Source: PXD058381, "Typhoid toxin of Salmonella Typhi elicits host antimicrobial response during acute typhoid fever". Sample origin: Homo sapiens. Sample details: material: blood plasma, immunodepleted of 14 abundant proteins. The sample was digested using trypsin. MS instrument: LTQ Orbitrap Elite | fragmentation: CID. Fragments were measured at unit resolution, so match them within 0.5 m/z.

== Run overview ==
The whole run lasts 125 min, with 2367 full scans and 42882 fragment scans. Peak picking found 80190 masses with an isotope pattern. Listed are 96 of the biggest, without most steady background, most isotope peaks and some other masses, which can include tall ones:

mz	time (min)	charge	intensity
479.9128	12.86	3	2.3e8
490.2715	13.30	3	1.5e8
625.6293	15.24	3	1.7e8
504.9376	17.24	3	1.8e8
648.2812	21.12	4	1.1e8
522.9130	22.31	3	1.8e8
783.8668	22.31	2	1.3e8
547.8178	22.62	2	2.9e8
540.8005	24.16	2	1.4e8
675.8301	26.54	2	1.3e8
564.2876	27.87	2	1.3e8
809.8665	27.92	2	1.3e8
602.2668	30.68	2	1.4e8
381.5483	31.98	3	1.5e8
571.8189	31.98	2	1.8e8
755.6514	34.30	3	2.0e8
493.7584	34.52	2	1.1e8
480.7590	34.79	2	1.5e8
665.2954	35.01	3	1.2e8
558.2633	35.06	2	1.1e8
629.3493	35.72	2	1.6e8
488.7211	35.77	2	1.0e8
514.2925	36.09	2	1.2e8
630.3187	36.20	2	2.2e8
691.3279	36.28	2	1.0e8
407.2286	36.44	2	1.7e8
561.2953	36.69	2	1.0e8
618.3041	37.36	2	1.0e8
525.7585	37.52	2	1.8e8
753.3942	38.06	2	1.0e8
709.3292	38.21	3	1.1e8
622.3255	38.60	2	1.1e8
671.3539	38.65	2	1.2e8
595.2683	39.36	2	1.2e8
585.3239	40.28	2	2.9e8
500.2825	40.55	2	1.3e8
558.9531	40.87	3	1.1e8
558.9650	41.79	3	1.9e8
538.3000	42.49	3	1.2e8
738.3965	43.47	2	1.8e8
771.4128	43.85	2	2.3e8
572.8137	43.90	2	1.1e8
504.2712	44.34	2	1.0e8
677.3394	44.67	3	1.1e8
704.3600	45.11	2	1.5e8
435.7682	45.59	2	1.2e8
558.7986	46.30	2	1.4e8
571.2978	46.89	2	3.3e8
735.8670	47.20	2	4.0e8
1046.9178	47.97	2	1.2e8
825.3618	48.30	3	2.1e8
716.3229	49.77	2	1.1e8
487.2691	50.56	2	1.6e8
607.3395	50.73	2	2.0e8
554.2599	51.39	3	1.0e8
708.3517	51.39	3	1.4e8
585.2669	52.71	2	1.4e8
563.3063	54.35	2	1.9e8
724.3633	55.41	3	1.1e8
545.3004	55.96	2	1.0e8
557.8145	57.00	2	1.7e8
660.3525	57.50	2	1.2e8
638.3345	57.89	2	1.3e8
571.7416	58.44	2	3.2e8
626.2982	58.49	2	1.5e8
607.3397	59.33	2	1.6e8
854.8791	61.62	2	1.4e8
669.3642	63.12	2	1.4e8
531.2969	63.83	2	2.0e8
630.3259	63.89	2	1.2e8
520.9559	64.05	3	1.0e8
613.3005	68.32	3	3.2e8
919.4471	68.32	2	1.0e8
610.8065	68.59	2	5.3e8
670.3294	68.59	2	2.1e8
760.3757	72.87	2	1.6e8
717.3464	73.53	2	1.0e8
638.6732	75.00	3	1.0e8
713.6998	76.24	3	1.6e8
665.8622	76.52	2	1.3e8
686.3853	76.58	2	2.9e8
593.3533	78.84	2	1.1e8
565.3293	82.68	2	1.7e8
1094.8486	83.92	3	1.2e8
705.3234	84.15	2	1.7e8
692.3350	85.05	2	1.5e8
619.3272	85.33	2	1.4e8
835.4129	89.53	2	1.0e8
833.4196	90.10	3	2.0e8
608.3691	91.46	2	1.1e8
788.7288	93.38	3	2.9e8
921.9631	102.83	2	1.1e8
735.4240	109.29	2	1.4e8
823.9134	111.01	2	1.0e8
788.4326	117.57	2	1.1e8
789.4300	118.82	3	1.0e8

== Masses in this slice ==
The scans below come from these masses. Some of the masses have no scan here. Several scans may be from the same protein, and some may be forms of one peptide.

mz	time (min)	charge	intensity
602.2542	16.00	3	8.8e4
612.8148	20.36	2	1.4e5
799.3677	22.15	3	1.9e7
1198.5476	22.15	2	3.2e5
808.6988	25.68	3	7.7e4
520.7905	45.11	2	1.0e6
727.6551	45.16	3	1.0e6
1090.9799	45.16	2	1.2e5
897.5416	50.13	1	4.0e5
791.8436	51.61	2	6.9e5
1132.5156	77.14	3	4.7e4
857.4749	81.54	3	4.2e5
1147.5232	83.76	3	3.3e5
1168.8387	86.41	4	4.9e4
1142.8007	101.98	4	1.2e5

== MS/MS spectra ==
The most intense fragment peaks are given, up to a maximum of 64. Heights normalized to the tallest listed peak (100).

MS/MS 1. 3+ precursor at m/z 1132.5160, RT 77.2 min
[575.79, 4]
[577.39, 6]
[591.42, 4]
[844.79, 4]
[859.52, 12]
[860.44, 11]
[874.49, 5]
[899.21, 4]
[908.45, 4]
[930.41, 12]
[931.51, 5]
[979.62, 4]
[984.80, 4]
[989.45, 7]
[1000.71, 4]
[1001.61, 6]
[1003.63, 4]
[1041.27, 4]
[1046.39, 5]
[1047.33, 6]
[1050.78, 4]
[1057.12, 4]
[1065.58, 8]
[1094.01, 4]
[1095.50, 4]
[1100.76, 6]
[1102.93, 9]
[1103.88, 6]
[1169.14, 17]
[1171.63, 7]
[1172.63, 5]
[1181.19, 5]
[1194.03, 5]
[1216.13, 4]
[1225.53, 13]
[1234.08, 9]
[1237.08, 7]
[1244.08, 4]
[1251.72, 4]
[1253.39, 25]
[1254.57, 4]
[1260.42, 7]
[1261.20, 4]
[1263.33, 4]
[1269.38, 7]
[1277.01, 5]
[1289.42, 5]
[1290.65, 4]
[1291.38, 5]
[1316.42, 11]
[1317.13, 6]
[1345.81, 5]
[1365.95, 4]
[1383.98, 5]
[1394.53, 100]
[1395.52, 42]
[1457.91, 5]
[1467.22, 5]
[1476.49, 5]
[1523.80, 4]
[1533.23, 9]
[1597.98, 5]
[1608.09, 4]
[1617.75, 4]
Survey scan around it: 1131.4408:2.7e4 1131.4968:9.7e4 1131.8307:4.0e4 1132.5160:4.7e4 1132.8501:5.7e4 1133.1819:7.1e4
Peak annotations: 859.52 is y6, 1001.61 is y8, 1100.76 is y9, 1171.63 is y10, 1253.39 is y21²⁺, 1345.81 is y23²⁺, 1394.53 is y24²⁺, 1269.38 is b23²⁺, 591.42 is b5-H2O, 874.49 is b8-NH3, 930.41 is y7 or b9-H2O, 1102.93 is y18-H2O²⁺ or y18-NH3²⁺, 1172.63 is y10 13C
Putative peptide: TTENYPNAGLIMNYC(+57.02)RNPDAVAAPYC(+57.02)YTR
Conf.: 0.90
Other contenders: -
Source protein: Apolipoprotein(a) (LPA, P08519)

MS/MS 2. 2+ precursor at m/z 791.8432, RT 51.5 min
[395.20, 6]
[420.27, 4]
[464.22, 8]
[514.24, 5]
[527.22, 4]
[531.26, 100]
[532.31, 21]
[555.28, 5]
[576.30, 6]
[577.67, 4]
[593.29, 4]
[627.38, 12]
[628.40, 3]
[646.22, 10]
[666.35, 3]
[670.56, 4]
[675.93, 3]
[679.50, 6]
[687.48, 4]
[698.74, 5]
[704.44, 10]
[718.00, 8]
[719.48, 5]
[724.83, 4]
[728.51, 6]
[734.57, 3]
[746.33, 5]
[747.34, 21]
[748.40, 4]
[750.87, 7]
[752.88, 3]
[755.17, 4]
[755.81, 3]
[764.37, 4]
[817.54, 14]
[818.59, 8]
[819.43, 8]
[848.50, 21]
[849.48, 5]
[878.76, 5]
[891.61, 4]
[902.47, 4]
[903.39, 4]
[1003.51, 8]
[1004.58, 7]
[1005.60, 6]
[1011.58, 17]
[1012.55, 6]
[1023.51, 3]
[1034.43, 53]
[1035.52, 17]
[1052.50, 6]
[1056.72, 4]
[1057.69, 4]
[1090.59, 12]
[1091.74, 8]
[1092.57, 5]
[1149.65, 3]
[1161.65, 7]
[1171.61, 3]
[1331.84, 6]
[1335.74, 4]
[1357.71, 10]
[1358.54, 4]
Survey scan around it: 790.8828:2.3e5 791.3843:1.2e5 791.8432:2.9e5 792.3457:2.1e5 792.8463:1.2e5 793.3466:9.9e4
Peak annotations: 531.26 is y4, 646.22 is y5, 747.34 is y6, 848.50 is y7, 1011.58 is y8, 1171.61 is y9, 1357.71 is y10, 1052.50 is b8, 1149.65 is b9, 514.24 is y4-NH3, 395.20 is b3-NH3, 555.28 is b4-NH3, 1034.43 is b8-H2O, 532.31 is y4 13C, 748.40 is y6 13C, 849.48 is y7 13C, 1012.55 is y8 13C, 1358.54 is y10 13C
Putative peptide: QPWC(+57.02)YTTDPC(+57.02)VR
Conf.: 0.99
Other contenders: -
Source protein: Apolipoprotein(a) (LPA, P08519)

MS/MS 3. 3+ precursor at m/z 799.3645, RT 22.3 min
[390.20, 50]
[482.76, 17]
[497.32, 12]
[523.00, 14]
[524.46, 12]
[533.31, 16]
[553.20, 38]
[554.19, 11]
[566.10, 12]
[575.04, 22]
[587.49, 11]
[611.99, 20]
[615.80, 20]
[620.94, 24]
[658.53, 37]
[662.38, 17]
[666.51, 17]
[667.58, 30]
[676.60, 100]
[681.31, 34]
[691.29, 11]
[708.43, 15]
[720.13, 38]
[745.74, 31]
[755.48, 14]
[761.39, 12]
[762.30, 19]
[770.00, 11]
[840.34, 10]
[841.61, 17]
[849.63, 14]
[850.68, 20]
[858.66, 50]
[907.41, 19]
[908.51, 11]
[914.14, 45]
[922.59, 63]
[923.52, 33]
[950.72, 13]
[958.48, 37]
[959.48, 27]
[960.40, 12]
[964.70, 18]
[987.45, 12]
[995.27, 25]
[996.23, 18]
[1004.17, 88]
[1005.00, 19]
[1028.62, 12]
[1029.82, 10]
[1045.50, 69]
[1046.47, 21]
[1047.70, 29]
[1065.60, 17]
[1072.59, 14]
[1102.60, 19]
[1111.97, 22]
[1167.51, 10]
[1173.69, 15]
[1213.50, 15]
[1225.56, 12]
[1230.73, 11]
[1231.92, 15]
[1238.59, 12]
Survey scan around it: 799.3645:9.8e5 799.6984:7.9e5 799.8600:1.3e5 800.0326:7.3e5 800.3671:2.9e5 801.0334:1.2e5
Peak annotations: 390.20 is y3, 553.20 is y4, 958.48 is y7, 1045.50 is y8, 587.49 is y9²⁺, 615.80 is y10²⁺, 666.51 is y11²⁺, 745.74 is y13²⁺, 950.72 is y17²⁺, 497.32 is b5, 907.41 is b9, 482.76 is b10²⁺, 1065.60 is b11, 533.31 is b11²⁺, 676.60 is b14²⁺, 720.13 is b15²⁺, 922.59 is b18²⁺, 1004.17 is b19²⁺, 1047.70 is b20²⁺, 1213.50 is y10-NH3, 761.39 is b8-NH3, 1102.60 is b21-H2O²⁺, 681.31 is y5 or b7, 858.66 is y15²⁺ or b17²⁺, 554.19 is y4 13C, 908.51 is b9 13C, 959.48 is y7 13C, 1046.47 is y8 13C
Putative peptide: RPGGEPSPEGTTGQSYNQYSQR
Conf.: 0.99
Other contenders: -
Source protein: Fibronectin (FN1, P02751)

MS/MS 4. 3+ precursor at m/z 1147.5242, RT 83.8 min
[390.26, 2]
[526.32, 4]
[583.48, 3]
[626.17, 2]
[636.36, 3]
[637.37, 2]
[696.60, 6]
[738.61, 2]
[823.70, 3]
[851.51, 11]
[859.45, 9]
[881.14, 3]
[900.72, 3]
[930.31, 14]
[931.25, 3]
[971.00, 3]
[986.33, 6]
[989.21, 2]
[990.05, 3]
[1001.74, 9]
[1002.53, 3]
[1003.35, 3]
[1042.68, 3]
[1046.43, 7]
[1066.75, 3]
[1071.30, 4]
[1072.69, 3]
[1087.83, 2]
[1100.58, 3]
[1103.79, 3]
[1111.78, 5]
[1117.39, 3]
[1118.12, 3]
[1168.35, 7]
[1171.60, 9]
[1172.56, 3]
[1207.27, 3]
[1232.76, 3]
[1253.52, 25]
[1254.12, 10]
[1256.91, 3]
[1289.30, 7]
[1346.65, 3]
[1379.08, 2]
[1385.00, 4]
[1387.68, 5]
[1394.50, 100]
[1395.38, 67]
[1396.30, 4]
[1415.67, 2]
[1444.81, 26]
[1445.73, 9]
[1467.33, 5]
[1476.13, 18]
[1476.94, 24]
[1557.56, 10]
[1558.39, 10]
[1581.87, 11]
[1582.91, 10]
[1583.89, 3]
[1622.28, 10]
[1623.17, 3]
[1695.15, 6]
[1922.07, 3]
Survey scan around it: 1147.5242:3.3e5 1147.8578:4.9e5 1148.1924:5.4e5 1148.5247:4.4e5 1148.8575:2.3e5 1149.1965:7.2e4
Peak annotations: 859.45 is y6, 930.31 is y7, 1001.74 is y8, 1100.58 is y9, 1171.60 is y10, 989.21 is y16²⁺, 1111.78 is y18²⁺, 1168.35 is y19²⁺, 1253.52 is y21²⁺, 1394.50 is y24²⁺, 1476.13 is y25²⁺, 1557.56 is y26²⁺, 636.36 is b5-H2O, 931.25 is y7 13C, 1172.56 is y10 13C
Putative peptide: TPEYYPNAGLIMNYC(+57.02)RNPDAVAAPYC(+57.02)YTR
Conf.: 0.99
Other contenders: -
Source protein: Apolipoprotein(a) (LPA, P08519)

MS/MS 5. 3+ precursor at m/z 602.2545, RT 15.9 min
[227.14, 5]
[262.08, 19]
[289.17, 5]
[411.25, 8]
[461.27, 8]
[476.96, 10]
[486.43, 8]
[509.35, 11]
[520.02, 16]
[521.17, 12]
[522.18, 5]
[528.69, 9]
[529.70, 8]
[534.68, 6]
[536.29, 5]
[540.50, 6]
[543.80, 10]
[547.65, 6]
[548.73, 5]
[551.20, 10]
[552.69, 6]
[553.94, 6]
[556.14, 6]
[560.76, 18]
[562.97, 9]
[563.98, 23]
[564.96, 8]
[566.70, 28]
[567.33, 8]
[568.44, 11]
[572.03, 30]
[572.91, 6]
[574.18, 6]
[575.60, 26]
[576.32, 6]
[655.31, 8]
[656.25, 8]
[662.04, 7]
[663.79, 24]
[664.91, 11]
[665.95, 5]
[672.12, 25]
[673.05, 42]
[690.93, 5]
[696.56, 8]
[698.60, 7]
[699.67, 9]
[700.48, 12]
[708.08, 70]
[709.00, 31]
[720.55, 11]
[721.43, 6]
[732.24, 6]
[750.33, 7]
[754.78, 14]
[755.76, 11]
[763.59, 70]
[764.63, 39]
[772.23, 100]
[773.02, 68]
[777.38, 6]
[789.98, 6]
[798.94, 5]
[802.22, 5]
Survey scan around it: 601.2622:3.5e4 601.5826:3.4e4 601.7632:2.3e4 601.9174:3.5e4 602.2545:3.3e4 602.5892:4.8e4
Peak annotations: 486.43 is y4, 720.55 is y6, 411.25 is y7²⁺, 476.96 is y8²⁺, 563.98 is y10²⁺, 673.05 is y11²⁺, 708.08 is y12²⁺, 461.27 is b4, 262.08 is y2 or b2, 763.59 is b13-H2O²⁺ or y13-H2O²⁺, 772.23 is b13²⁺ or y13²⁺, 721.43 is y6 13C
Putative peptide: TC(+57.02)QAW(+31.99)SSMTPHSHSR
Conf.: 0.85
Other contenders: -
Source protein: Apolipoprotein(a) (LPA, P08519)

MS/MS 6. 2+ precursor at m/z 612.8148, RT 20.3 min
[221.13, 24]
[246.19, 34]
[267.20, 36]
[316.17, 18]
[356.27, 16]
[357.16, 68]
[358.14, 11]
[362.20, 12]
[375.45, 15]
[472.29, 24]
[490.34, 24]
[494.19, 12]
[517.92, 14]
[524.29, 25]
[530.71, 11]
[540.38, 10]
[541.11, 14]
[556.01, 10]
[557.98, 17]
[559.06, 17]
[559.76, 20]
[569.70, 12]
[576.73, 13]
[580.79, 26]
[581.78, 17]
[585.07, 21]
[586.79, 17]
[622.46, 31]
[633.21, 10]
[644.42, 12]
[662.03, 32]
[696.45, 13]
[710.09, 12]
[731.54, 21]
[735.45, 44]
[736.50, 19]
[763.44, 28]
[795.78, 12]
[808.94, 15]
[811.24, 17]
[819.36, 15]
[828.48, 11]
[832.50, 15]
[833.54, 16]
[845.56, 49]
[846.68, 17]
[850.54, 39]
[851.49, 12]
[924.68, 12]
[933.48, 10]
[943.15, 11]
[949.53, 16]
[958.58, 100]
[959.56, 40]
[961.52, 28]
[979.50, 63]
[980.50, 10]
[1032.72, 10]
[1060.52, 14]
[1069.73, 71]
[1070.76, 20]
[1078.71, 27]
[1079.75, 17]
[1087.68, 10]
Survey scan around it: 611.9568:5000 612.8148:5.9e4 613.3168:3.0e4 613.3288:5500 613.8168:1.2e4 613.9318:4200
Peak annotations: 246.19 is y2, 375.45 is y3, 490.34 is y4, 731.54 is y6, 845.56 is y7, 958.58 is y8, 267.20 is b2, 494.19 is b4, 622.46 is b5, 735.45 is b6, 850.54 is b7, 979.50 is b8, 1078.71 is b9, 472.29 is y4-H2O, 828.48 is y7-NH3, 362.20 is b3-H2O, 832.50 is b7-H2O, 833.54 is b7-NH3, 961.52 is b8-H2O, 1060.52 is b9-H2O, 736.50 is b6 13C, 846.68 is y7 13C, 851.49 is b7 13C, 959.56 is y8 13C, 980.50 is b8 13C, 1079.75 is b9 13C
Putative peptide: (+27.99)-HTLNQIDEVK
Conf.: 0.65
Other contenders: HT(+27.99)LNQIDEVK 0.25
Source protein: Alpha-2-HS-glycoprotein (AHSG, P02765)

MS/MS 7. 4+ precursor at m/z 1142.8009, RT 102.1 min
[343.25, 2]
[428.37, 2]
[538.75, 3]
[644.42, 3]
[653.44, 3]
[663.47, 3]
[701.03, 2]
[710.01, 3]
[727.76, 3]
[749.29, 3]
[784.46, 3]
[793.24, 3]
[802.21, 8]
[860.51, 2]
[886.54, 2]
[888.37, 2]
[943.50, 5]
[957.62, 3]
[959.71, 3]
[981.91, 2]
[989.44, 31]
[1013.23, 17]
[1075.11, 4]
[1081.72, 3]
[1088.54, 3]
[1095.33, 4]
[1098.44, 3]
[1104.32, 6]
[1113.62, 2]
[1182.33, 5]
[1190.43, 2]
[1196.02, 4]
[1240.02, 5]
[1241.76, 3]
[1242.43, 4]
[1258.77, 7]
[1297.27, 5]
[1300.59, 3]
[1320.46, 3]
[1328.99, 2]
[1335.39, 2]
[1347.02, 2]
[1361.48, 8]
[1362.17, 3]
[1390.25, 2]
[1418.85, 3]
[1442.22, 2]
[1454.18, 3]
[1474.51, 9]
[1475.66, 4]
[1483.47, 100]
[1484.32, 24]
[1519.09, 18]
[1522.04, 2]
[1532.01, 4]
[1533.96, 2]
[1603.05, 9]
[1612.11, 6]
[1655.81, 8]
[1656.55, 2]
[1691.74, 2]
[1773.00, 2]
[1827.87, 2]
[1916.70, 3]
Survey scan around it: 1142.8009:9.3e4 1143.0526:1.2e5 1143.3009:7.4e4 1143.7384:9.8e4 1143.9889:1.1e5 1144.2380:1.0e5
Peak annotations: 1240.02 is y21²⁺, 1297.27 is y22²⁺, 1361.48 is y23²⁺, 1483.47 is y25²⁺, 989.44 is y25³⁺, 1519.09 is y26²⁺, 1013.23 is y26³⁺, 1612.11 is y27²⁺, 1258.77 is b12, 1532.01 is b14, 802.21 is b15²⁺, 1241.76 is b12-NH3, 1474.51 is y25-H2O²⁺ or y39-H2O³⁺, 1603.05 is b15 or y27-H2O²⁺
Putative peptide: KTGQEALSQTTISWAPFQDTSEYIISC(+57.02)HPVGTDEEPLQFR with an M+1 precursor
Conf.: 0.50
Other contenders: KTGQEALSQTTISWAPFQDTSEYIISC(+57.02)HPVGTDEEPLQ(+0.98)FR 0.30
Source protein: a variant or close relative of Fibronectin (FN1, P02751), if the peptide is right

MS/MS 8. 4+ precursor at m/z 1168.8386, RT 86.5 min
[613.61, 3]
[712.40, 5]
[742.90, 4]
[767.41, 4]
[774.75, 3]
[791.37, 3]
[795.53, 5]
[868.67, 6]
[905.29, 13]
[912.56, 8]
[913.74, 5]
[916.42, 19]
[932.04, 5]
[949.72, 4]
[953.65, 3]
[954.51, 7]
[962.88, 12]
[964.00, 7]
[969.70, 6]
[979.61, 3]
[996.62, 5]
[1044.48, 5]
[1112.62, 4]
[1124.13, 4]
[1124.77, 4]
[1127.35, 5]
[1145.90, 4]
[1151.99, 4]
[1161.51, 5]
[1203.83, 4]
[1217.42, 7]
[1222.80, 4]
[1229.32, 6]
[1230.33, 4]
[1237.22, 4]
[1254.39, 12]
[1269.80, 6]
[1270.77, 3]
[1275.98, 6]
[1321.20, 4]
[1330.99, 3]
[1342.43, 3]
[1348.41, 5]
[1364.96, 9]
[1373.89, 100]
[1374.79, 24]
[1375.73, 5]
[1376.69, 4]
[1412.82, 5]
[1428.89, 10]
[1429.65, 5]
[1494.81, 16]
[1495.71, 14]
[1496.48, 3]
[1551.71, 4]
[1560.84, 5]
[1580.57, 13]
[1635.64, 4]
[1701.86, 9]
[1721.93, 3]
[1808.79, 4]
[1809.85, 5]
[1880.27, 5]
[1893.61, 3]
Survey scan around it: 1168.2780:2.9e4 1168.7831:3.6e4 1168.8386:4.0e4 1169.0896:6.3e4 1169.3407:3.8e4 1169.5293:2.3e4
Peak annotations: no assignments
Putative peptide: no confident match

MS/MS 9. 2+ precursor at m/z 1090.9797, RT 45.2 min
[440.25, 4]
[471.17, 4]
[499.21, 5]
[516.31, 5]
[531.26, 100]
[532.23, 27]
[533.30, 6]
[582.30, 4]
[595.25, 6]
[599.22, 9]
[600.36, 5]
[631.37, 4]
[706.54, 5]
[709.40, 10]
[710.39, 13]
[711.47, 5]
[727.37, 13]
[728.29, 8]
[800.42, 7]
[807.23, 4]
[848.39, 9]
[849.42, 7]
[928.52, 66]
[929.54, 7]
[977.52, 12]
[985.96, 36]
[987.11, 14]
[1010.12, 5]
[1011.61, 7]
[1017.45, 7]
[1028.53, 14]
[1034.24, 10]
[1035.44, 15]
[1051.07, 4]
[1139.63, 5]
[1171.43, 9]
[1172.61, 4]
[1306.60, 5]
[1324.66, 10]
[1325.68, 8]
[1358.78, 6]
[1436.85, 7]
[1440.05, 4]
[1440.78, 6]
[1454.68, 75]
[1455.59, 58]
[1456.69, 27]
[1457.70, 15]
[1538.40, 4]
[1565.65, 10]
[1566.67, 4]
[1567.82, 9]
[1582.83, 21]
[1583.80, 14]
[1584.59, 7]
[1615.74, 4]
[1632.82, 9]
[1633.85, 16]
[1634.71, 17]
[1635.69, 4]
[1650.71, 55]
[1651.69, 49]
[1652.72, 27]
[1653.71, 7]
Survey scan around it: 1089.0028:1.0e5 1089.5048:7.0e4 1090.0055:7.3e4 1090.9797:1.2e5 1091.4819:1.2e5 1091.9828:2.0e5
Compared with scan 2, the neutral mass is about 598.27 Da heavier. Shared peaks include that scan's y4, y7, y8 and y9. Shifted by that mass: scan 2's b8 to 1650.71 (b14 here).
Peak annotations: 531.26 is y4, 848.39 is y7, 1011.61 is y8, 1171.43 is y9, 1454.68 is y11, 1582.83 is y12, 1034.24 is y17²⁺, 471.17 is b5, 599.22 is b6, 727.37 is b7, 1650.71 is b14, 1565.65 is y12-NH3, 582.30 is b6-NH3, 709.40 is b7-H2O, 710.39 is b7-NH3, 1632.82 is b14-H2O, 532.23 is y4 13C, 600.36 is b6 13C, 711.47 is b7-NH3 13C, 1172.61 is y9 13C, 1455.59 is y11 13C, 1566.67 is y12-NH3 13C, 1583.80 is y12 13C, 1651.69 is b14 13C
Putative peptide: NPDSGKQPWC(+57.02)YTTDPC(+57.02)VR
Conf.: 0.90
Other contenders: -
Source protein: Apolipoprotein(a) (LPA, P08519)

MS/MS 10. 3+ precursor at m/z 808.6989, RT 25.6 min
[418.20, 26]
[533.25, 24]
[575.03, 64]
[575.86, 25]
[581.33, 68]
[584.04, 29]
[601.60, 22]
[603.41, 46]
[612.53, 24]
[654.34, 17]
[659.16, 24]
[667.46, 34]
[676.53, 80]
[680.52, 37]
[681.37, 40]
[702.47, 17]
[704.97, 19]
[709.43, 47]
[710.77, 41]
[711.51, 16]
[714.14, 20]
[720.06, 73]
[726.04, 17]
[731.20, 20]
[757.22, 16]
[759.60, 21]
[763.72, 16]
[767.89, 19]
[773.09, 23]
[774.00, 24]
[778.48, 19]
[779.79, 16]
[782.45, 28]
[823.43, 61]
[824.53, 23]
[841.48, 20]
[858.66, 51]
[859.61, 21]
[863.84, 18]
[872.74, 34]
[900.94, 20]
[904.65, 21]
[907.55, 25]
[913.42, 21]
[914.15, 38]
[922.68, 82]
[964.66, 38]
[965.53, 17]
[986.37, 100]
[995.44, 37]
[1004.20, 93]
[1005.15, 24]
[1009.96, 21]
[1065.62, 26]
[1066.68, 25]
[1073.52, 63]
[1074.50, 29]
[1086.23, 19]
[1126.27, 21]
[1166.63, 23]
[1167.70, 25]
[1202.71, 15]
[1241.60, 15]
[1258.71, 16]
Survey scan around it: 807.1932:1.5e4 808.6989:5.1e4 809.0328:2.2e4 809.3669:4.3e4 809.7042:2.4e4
Relative to scan 3, this peptide measures about 28.00 Da heavier. Shared peaks include scan 3's b9, b11, b11²⁺, b14²⁺, b15²⁺, b18²⁺ and b19²⁺. Shifted by that mass, divided by the ion's charge: scan 3's y3 to 418.20, y4 to 581.33, y7 to 986.37, y8 to 1073.52, y9²⁺ to 601.60.
Peak annotations: 418.20 is y3, 581.33 is y4, 709.43 is y5, 823.43 is y6, 986.37 is y7, 1073.52 is y8, 601.60 is y9²⁺, 1258.71 is y10, 680.52 is y11²⁺, 731.20 is y12²⁺, 759.60 is y13²⁺, 872.74 is y15²⁺, 964.66 is y17²⁺, 1086.23 is y20²⁺, 681.37 is b7, 778.48 is b8, 907.55 is b9, 1065.62 is b11, 533.25 is b11²⁺, 1166.63 is b12, 584.04 is b12²⁺, 612.53 is b13²⁺, 676.53 is b14²⁺, 720.06 is b15²⁺, 858.66 is b17²⁺, 922.68 is b18²⁺, 1004.20 is b19²⁺, 1241.60 is y10-NH3, 575.03 is b12-H2O²⁺, 824.53 is y6 13C, 1074.50 is y8 13C
Putative peptide: RPGGEPSPEGTTGQSYNQYS(+27.99)QR
Conf.: 0.85
Other contenders: -
Source protein: Fibronectin (FN1, P02751)

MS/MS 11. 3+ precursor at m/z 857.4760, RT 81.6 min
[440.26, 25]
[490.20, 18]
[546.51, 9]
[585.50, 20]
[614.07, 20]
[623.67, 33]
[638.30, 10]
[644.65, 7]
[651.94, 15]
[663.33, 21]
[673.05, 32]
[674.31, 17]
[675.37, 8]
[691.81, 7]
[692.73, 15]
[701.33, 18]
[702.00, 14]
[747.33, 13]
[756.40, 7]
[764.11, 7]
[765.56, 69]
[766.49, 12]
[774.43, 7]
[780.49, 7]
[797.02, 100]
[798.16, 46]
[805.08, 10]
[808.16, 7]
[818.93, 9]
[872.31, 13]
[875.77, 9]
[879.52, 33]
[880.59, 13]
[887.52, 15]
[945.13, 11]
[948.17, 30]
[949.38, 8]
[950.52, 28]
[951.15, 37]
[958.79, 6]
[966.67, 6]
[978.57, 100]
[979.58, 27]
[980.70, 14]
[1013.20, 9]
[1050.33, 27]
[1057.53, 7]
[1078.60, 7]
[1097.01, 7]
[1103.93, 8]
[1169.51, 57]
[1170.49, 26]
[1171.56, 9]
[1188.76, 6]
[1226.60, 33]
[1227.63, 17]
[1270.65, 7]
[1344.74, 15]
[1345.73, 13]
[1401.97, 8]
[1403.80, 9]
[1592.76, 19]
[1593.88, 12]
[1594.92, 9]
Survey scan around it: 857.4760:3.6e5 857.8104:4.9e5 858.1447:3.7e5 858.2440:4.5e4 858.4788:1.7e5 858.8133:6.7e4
Peak annotations: 674.31 is y5, 887.52 is y7, 1169.51 is y10, 585.50 is y10²⁺, 1226.60 is y11, 663.33 is y12²⁺, 691.81 is y13²⁺, 1592.76 is y15, 797.02 is y15²⁺, 780.49 is b7, 879.52 is b8, 440.26 is b8²⁺, 978.57 is b9, 1188.76 is b11, 623.67 is b12²⁺, 1344.74 is b13, 673.05 is b13²⁺, 1401.97 is b14, 701.33 is b14²⁺, 1013.20 is b20²⁺, 756.40 is y6-NH3, 951.15 is y18-H2O²⁺, 1057.53 is b10-H2O, 950.52 is a9, 675.37 is y5 13C, 880.59 is b8 13C, 979.58 is b9 13C, 1170.49 is y10 13C, 1227.63 is y11 13C, 1345.73 is b13 13C, 1593.88 is y15 13C
Putative peptide: RLPGDIQVVPIGVGPNANVQELER
Conf.: 0.99
Other contenders: -
Source protein: von Willebrand factor (VWF, P04275)

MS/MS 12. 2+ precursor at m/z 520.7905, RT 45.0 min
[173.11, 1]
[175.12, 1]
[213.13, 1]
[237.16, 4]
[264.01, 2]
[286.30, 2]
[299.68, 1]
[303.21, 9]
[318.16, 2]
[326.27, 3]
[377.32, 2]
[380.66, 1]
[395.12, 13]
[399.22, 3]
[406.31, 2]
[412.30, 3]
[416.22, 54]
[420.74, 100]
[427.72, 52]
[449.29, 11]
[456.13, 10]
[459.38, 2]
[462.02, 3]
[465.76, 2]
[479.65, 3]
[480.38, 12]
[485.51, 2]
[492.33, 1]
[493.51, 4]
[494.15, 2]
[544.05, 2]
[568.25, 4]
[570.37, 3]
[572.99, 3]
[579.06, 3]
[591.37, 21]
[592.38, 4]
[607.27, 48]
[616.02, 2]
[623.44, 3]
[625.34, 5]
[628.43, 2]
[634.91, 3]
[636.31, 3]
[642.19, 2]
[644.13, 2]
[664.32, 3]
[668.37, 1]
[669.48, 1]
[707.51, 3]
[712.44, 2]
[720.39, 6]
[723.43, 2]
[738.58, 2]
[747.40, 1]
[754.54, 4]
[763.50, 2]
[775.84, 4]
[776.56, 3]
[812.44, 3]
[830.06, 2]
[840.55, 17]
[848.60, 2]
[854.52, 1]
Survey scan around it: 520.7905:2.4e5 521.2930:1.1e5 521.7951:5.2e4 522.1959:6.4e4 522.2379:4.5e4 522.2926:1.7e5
Peak annotations: 303.21 is y2, 416.22 is y3, 628.43 is y5, 840.55 is y7, 420.74 is y7²⁺, 456.13 is y8²⁺, 625.34 is b6, 399.22 is y3-NH3, 395.12 is b4-H2O, 607.27 is b6-H2O, 720.39 is b7-H2O, 848.60 is b8-H2O
Putative peptide: EAPDLVLQR
Conf.: 0.90
Other contenders: -
Source protein: von Willebrand factor (VWF, P04275)

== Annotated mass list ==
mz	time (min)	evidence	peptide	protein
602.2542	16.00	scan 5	TC(+57.02)QAW(+31.99)SSMTPHSHSR	LPA
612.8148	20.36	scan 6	(+27.99)-HTLNQIDEVK (site uncertain)	AHSG
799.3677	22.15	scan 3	RPGGEPSPEGTTGQSYNQYSQR	FN1
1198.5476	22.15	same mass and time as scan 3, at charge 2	RPGGEPSPEGTTGQSYNQYSQR	FN1
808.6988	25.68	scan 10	RPGGEPSPEGTTGQSYNQYS(+27.99)QR	FN1
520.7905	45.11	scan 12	EAPDLVLQR	VWF
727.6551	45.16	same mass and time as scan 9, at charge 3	NPDSGKQPWC(+57.02)YTTDPC(+57.02)VR	LPA
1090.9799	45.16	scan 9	NPDSGKQPWC(+57.02)YTTDPC(+57.02)VR	LPA
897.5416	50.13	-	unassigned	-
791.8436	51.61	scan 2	QPWC(+57.02)YTTDPC(+57.02)VR	LPA
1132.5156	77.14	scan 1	TTENYPNAGLIMNYC(+57.02)RNPDAVAAPYC(+57.02)YTR	LPA
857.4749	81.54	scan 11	RLPGDIQVVPIGVGPNANVQELER	VWF
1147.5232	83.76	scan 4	TPEYYPNAGLIMNYC(+57.02)RNPDAVAAPYC(+57.02)YTR	LPA
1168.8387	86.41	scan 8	unassigned	-
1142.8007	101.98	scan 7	KTGQEALSQTTISWAPFQDTSEYIISC(+57.02)HPVGTDEEPLQFR with an M+1 precursor (uncertain)	a variant or close relative of FN1, if the peptide is right

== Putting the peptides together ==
- Scans 1, 2, 4, 5 and 9: 5 peptides of Apolipoprotein(a) (LPA, P08519). These scans cover residues 63-91, 162-205 and 1553-1570 of its 2040 residues.
- Scans 11 and 12: 2 peptides of von Willebrand factor (VWF, P04275). These scans cover residues 1618-1641 and 1660-1668 of its 2813 residues.